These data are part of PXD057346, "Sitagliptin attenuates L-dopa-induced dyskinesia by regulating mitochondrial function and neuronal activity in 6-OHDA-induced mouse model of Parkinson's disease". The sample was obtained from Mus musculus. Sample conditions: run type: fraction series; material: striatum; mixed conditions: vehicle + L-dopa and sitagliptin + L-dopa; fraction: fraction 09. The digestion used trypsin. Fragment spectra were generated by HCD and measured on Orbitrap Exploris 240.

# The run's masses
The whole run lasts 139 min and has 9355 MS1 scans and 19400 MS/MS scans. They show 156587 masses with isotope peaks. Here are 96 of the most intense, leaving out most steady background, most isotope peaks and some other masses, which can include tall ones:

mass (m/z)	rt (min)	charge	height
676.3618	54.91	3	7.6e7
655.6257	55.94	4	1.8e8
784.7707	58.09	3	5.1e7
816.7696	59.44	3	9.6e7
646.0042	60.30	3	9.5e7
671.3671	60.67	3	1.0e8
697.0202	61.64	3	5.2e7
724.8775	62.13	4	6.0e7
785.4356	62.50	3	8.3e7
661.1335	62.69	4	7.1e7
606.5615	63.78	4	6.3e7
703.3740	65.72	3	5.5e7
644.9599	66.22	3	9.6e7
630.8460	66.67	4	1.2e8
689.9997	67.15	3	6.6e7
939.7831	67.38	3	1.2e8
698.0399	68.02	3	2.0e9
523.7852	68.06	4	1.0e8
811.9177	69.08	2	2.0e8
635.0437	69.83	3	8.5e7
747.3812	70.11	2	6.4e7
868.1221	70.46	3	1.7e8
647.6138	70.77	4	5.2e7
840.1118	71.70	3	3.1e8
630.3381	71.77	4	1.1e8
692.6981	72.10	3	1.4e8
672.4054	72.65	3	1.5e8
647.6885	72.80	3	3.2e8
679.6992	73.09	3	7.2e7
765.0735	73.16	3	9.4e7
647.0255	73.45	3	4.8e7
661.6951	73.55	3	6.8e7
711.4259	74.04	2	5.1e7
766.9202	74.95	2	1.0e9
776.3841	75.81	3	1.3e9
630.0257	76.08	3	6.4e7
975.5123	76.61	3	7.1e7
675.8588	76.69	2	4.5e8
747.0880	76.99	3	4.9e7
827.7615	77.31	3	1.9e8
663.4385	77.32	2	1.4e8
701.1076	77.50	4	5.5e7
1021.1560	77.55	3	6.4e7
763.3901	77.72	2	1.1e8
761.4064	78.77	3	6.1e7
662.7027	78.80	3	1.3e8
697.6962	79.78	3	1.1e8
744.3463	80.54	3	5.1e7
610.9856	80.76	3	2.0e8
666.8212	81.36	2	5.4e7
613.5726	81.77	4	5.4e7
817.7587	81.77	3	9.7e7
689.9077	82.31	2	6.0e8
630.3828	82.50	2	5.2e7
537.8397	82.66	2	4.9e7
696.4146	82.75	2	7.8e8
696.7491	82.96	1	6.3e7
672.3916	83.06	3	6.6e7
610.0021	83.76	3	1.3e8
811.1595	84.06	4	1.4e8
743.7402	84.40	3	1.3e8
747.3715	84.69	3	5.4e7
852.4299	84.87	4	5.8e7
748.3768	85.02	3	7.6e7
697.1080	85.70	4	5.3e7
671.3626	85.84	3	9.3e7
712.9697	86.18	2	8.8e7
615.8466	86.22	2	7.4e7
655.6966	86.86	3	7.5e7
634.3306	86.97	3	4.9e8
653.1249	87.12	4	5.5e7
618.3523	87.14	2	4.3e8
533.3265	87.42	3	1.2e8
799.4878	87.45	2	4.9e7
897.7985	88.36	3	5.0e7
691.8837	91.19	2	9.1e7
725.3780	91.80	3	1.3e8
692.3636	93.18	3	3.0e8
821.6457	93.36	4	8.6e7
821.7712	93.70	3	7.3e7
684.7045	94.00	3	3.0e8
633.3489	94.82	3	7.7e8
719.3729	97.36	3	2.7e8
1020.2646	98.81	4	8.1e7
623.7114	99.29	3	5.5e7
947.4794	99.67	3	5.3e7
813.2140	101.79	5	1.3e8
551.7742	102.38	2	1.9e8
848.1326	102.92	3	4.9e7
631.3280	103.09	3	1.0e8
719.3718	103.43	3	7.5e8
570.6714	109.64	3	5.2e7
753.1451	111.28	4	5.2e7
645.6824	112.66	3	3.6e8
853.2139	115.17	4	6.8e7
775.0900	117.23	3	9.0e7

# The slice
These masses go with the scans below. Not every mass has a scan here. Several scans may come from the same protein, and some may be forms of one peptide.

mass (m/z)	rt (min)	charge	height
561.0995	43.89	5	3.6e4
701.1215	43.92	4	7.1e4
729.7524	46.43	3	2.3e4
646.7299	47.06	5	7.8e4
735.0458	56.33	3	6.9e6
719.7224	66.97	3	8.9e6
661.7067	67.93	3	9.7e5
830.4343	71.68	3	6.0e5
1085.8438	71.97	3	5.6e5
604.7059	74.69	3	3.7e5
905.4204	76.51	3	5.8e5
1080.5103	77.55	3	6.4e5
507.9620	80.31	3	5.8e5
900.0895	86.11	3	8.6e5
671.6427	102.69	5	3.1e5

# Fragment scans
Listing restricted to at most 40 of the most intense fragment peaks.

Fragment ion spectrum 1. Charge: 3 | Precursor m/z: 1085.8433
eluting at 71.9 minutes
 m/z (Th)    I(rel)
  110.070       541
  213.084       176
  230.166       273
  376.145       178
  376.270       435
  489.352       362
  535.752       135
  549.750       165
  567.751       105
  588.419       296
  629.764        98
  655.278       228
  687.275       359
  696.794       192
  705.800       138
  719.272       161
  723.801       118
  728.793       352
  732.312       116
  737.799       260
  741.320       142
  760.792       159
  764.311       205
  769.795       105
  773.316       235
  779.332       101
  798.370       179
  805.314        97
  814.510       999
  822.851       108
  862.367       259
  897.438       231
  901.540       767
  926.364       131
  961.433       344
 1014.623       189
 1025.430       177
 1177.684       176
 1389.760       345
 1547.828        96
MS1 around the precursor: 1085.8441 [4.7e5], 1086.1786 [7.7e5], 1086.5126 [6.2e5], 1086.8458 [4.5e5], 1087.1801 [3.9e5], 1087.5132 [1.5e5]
Ions assigned:
ion	m/z
Imm-H	110.07
internal PD	213.08
whole tag	230.17
internal PDY	376.15
y1	376.27
y2	489.35
y3	588.42
b10(2+)	719.27
b11-18(2+)	760.79
b11(2+)	769.80
b5	779.33
b12(2+)	805.31
y5	814.51
b6-64	862.37
y6	901.54
b6	926.36
b7-64	961.43
y7	1014.62
b7	1025.43
y8	1177.68
y10	1389.76
y12	1547.83
Suggested sequence: (tmt)-M(ox)DETGM(ox)VHC(cam)DTAVGTPDYISPEVLK(tmt) - 99%

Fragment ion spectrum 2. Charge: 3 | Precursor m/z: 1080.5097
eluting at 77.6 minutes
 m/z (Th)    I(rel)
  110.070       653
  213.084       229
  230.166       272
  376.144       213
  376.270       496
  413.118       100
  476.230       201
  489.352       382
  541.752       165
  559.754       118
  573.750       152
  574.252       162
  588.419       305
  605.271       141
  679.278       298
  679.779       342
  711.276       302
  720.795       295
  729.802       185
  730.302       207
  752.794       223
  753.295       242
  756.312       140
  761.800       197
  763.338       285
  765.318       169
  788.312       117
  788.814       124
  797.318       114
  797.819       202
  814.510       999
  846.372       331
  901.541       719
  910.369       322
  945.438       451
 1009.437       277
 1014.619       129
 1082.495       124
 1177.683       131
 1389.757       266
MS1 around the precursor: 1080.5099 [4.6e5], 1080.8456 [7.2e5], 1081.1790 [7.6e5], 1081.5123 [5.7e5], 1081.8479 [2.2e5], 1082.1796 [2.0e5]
Relative to scan 1, the neutral mass is about 16.00 Da lighter. Shared peaks include scan 1's y1, y2, y3, y5, y6, y7, y8 and y10. Shifted by that mass, divided by the ion's charge: scan 1's b5 to 763.34, b6 to 910.37, b7 to 1009.44, b10(2+) to 711.28, b11(2+) to 761.80.
Ions assigned:
ion	m/z
Imm-H	110.07
internal PD	213.08
whole tag	230.17
internal PDY	376.14
y1	376.27
internal HC(cam)D	413.12
b2	476.23
y2	489.35
b8(2+)	573.75
b8(2+) M+1	574.25
y3	588.42
b3	605.27
b10(2+)	711.28
b11-18(2+)	752.79
b11-18(2+) M+1	753.30
b11(2+)	761.80
b5	763.34
b12-18(2+)	788.31
b12-18(2+) M+1	788.81
b12(2+)	797.32
b12(2+) M+1	797.82
y5	814.51
b6-64	846.37
y6	901.54
b6	910.37
b7-64	945.44
b7	1009.44
y7	1014.62
b8-64	1082.50
y8	1177.68
y10	1389.76
Suggested sequence: (tmt)-MDETGM(ox)VHC(cam)DTAVGTPDYISPEVLK(tmt) - 99%

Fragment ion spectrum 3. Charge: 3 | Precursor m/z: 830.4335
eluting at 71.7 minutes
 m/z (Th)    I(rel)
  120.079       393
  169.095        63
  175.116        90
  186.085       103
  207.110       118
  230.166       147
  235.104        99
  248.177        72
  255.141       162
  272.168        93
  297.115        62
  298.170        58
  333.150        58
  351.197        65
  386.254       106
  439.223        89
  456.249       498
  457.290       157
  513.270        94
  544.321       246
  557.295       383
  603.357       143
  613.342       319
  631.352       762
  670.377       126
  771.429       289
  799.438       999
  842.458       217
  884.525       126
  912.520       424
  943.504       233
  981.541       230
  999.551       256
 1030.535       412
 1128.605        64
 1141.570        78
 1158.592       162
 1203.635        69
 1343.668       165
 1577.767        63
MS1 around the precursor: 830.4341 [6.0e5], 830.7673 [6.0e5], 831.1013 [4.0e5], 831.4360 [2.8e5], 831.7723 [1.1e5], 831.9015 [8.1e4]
Ions assigned:
ion	m/z
Imm-F	120.08
internal PA	169.10
y1	175.12
internal GQ	186.09
internal SF-28	207.11
whole tag	230.17
internal SF	235.10
y2-17	255.14
y2	272.17
internal FGQ	333.15
b2	386.25
y4-17	439.22
y4	456.25
b3	457.29
b4	544.32
y5	557.30
a5	603.36
b5-18	613.34
b5	631.35
y6	670.38
y7	771.43
b7	799.44
y8	842.46
a8	884.53
b8	912.52
y9	943.50
b9-18	981.54
b9	999.55
y10	1030.54
b10-18	1128.61
y11-17	1141.57
y11	1158.59
b11	1203.64
y13	1343.67
y15	1577.77
Suggested sequence: (tmt)-GVASSPAISFGQQSTATLTPSPR - 99%

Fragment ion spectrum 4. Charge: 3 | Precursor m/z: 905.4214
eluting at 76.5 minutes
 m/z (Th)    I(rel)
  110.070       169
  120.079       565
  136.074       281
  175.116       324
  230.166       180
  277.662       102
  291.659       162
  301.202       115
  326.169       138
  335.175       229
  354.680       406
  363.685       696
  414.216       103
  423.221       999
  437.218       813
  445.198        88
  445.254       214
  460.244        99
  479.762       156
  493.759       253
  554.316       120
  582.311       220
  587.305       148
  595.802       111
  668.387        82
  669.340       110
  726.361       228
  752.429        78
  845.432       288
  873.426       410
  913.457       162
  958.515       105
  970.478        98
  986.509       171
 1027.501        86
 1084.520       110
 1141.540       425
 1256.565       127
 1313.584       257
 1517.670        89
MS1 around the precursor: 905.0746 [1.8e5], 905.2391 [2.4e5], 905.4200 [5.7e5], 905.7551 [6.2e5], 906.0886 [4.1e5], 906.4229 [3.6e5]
Ions assigned:
ion	m/z
Imm-H	110.07
Imm-F	120.08
y1	175.12
whole tag	230.17
b3(2+)	291.66
b4-18(2+)	326.17
b4(2+)	335.18
b5-18(2+)	354.68
b5(2+)	363.69
b6(2+)	437.22
b2	445.25
b7(2+)	493.76
a3	554.32
b3	582.31
y5-64	587.31
b9(2+)	595.80
b4	669.34
b5	726.36
a6	845.43
b6	873.43
y8-64	913.46
a7	958.52
y9-64	970.48
b7	986.51
y10-64	1027.50
y11-64	1084.52
y12-64	1141.54
y13-64	1256.57
y14-64	1313.58
y16-64	1517.67
Suggested sequence: (tmt)-TNHSGFLFGFGDGGGGPTQTM(ox)LDR - 90%

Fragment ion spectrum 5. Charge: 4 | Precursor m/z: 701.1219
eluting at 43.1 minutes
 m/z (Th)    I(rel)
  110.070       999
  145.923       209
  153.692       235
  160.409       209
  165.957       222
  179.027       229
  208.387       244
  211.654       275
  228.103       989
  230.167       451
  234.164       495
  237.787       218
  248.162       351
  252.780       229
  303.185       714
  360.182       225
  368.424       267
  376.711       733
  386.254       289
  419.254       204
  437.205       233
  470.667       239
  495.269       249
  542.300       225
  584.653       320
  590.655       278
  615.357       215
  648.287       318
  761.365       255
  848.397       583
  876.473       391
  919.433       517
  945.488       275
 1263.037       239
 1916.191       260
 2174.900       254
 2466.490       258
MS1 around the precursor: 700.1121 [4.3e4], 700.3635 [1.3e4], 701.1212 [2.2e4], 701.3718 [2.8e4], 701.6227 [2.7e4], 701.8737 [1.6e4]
Ions assigned:
ion	m/z
Imm-H	110.07
whole tag	230.17
b2(2+)	248.16
b3-18(2+)	303.19
b4(2+)	376.71
b11(3+)	590.66
internal K(tmt)QE	615.36
y5	648.29
y6	761.37
y7	848.40
y8	919.43
Suggested sequence: HK(tmt)QELTEK(tmt)DTTIASLEETNR - 90%

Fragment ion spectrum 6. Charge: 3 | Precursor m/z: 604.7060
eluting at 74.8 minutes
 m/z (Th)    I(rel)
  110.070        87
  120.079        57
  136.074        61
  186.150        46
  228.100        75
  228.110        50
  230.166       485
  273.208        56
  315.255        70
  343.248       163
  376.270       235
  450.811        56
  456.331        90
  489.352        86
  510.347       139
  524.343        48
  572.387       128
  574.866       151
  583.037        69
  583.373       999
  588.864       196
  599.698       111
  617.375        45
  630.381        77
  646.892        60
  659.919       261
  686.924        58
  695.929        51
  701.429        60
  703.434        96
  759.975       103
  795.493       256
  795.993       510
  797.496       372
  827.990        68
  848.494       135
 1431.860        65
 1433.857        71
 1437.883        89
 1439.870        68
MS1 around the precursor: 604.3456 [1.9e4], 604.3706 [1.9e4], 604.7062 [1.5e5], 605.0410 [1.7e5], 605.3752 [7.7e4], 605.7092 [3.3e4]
Ions assigned:
ion	m/z
Imm-F	120.08
whole tag	230.17
a1	315.26
b1	343.25
y1	376.27
b4(2+)	450.81
b2	456.33
y2	489.35
b5(2+)	524.34
y3-64	572.39
parent-64(3+)	583.37
b6(2+)	588.86
y4-64	701.43
y5-64	848.49
Suggested sequence: (tmt)-LLSK(tmt)FEM(ox)IK(tmt) - 99%

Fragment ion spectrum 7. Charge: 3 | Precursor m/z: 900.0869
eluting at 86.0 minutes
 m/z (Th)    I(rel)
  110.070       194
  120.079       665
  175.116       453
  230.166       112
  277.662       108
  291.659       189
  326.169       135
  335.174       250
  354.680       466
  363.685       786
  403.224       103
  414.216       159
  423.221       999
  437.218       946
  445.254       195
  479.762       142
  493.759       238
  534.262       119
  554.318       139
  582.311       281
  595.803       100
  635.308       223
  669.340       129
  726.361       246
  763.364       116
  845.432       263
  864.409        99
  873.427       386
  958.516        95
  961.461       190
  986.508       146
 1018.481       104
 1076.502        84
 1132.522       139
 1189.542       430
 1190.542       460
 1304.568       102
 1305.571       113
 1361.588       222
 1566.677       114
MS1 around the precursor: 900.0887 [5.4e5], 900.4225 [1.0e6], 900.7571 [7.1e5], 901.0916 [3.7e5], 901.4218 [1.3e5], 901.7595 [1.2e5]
Compared with scan 4, the neutral mass is about 16.00 Da lighter. Recurring here: scan 4's b5, b5(2+), b6, b6(2+), b7, b7(2+), b9(2+) and y1.
Ions assigned:
ion	m/z
Imm-H	110.07
Imm-F	120.08
y1	175.12
whole tag	230.17
b3(2+)	291.66
b4-18(2+)	326.17
b4(2+)	335.17
b5-18(2+)	354.68
b5(2+)	363.69
y3	403.22
b6(2+)	437.22
b2	445.25
b7(2+)	493.76
y4	534.26
a3	554.32
b3	582.31
b9(2+)	595.80
y5	635.31
b4	669.34
b5	726.36
y6	763.36
a6	845.43
y7	864.41
b6	873.43
a7	958.52
y8	961.46
b7	986.51
y9	1018.48
y11	1132.52
y12	1189.54
y12 M+1	1190.54
y13	1304.57
y13 M+1	1305.57
y14	1361.59
Suggested sequence: (tmt)-TNHSGFLFGFGDGGGGPTQTMLDR - 99%

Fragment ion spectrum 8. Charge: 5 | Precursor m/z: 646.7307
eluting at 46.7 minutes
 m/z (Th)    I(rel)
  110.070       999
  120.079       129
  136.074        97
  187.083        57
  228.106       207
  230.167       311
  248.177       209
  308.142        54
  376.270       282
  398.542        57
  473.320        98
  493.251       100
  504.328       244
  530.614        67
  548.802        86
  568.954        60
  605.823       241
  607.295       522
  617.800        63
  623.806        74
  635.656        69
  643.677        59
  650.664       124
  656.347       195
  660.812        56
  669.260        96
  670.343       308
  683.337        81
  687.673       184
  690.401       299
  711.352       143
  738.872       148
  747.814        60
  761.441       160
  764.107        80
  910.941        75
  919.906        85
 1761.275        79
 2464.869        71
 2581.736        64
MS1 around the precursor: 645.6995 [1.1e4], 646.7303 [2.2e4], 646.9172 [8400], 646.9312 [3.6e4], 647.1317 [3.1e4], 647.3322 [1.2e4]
Ions assigned:
ion	m/z
Imm-H	110.07
whole tag	230.17
y1	376.27
y2	504.33
b9(3+)	530.61
b5(2+)	548.80
b10(3+)	568.95
b6(2+)	605.82
b11(3+)	607.30
b7(2+)	670.34
b13(3+)	687.67
y3	690.40
b14(3+)	711.35
b8(2+)	738.87
y4	761.44
Suggested sequence: (tmt)-HK(tmt)EENNEHLDDLQAAEHAWQK(tmt) - 99%

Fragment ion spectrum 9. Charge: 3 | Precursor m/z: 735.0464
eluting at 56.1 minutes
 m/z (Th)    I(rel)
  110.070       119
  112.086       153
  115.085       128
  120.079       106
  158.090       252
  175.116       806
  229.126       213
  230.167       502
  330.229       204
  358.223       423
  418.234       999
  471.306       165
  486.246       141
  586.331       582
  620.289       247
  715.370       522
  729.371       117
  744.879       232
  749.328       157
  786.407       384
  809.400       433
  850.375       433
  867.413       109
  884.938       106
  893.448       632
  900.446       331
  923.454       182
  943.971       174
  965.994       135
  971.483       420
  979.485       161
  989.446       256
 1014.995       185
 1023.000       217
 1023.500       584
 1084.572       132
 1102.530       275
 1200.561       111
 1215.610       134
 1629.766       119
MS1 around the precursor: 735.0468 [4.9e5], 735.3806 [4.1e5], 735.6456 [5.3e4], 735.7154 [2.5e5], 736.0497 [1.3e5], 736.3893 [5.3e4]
Ions assigned:
ion	m/z
Imm-R-17	112.09
y1-17	158.09
y1	175.12
y2-17	229.13
whole tag	230.17
a1	330.23
b1	358.22
y4	418.23
b2	471.31
b3	586.33
y6	620.29
b4	715.37
parent-17(3+)	729.37
y14(2+)	744.88
y7	749.33
b5	786.41
y15(2+)	809.40
y8	850.38
b14-17(2+)	884.94
b14(2+)	893.45
b6	900.45
y17(2+)	923.45
b15(2+)	943.97
b7	971.48
b16(2+)	979.49
y9-17	989.45
b8	1084.57
y10-17	1102.53
y11-17	1215.61
Suggested sequence: (tmt)-QLDEANALLRTESDTAAR - 99%

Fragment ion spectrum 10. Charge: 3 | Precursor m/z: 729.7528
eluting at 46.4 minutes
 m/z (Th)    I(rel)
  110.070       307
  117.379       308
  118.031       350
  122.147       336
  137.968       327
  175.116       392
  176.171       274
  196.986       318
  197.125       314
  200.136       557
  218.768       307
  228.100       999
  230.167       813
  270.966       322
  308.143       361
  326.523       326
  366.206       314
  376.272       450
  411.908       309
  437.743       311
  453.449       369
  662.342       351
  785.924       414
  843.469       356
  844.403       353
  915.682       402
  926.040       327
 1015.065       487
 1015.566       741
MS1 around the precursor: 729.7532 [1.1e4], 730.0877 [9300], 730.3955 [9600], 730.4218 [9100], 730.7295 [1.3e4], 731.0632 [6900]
Ions assigned: no ion series assigned
Suggested sequence: unassigned

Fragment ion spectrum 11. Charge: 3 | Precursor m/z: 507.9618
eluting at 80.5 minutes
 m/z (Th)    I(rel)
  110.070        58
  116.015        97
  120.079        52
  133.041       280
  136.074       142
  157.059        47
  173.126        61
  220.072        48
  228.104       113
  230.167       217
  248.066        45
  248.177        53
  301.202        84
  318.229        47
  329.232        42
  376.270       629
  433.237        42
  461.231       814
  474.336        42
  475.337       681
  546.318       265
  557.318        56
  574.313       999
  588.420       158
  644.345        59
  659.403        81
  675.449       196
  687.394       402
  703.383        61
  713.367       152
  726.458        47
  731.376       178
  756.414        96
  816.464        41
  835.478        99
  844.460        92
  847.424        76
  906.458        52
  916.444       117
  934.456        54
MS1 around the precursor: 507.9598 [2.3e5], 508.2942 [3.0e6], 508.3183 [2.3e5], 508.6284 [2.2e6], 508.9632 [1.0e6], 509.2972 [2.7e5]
Ions assigned:
ion	m/z
Imm-C(cam)	133.04
internal C(cam)S-28	220.07
whole tag	230.17
internal C(cam)S	248.07
b1	301.20
y1	376.27
a2	433.24
b2	461.23
y2	475.34
a3	546.32
b3	574.31
y3	588.42
a4	659.40
y4	675.45
b4	687.39
y5	835.48
b5	847.42
a6	906.46
b6-18	916.44
b6	934.46
Suggested sequence: (tmt)-AC(cam)LLC(cam)SLVK(tmt) - 99%

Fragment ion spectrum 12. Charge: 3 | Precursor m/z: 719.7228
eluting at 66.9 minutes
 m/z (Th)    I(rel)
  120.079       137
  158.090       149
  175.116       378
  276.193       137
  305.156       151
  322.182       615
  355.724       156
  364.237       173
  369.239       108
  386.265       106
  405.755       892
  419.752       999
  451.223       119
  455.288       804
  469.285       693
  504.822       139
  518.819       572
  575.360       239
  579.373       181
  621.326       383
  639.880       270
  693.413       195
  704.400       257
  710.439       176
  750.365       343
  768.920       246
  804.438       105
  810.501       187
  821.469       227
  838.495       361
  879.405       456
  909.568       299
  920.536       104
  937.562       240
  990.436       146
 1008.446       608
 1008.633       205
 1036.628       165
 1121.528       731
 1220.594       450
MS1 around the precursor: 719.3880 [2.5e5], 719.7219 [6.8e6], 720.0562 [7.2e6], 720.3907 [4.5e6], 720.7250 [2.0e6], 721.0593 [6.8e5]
Ions assigned:
ion	m/z
Imm-F	120.08
y1-17	158.09
y1	175.12
y2-17	305.16
y2	322.18
b4(2+)	355.72
b1	386.27
b5(2+)	419.75
y3	451.22
b6(2+)	469.29
b7(2+)	518.82
b8(2+)	575.36
b3-17	579.37
y5	621.33
b9(2+)	639.88
b4-17	693.41
b10(2+)	704.40
b4	710.44
y6	750.37
b11(2+)	768.92
b12(2+)	804.44
a5	810.50
b5-17	821.47
b5	838.50
y7	879.41
a6	909.57
b6-17	920.54
b6	937.56
y8-18	990.44
y8	1008.45
a7	1008.63
b7	1036.63
y9	1121.53
y10	1220.59
Suggested sequence: (tmt)-RPINQVVLEEEAVEFR - 99%

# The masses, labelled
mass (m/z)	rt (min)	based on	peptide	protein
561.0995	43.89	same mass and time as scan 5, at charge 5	HK(tmt)QELTEK(tmt)DTTIASLEETNR	Rock2
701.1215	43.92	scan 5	HK(tmt)QELTEK(tmt)DTTIASLEETNR	Rock2
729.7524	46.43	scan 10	unknown	-
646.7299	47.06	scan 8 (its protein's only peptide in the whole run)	(tmt)-HK(tmt)EENNEHLDDLQAAEHAWQK(tmt)	Usp8 (rests on one peptide)
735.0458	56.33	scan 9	(tmt)-QLDEANALLRTESDTAAR	Rock2
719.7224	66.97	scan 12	(tmt)-RPINQVVLEEEAVEFR	Robo2
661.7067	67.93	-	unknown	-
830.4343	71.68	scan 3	(tmt)-GVASSPAISFGQQSTATLTPSPR	Robo2
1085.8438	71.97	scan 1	(tmt)-M(ox)DETGM(ox)VHC(cam)DTAVGTPDYISPEVLK(tmt)	Rock2
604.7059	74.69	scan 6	(tmt)-LLSK(tmt)FEM(ox)IK(tmt)	Rock2 (or a close relative)
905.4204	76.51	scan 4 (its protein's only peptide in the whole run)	(tmt)-TNHSGFLFGFGDGGGGPTQTM(ox)LDR	Man2c1 (rests on one peptide)
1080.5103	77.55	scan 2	(tmt)-MDETGM(ox)VHC(cam)DTAVGTPDYISPEVLK(tmt)	Rock2
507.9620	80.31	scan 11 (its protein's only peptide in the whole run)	(tmt)-AC(cam)LLC(cam)SLVK(tmt)	Supt4h1a (or a close relative) (rests on one peptide)
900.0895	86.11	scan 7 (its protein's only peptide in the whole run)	(tmt)-TNHSGFLFGFGDGGGGPTQTMLDR	Man2c1 (rests on one peptide)
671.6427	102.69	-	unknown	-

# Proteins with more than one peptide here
- Scans 1, 2, 5, 6 and 9: 4 peptides of Rho-associated protein kinase 2 (Rock2, P70336). These scans cover residues 122-130, 239-263, 563-580 and 957-976 of its 1388 residues. 1 of the peptides could also come from a close relative.
- Scans 3 and 12: 2 peptides of Roundabout homolog 2 (Robo2, Q7TPD3). These scans cover residues 230-245 and 1139-1161 of its 1470 residues.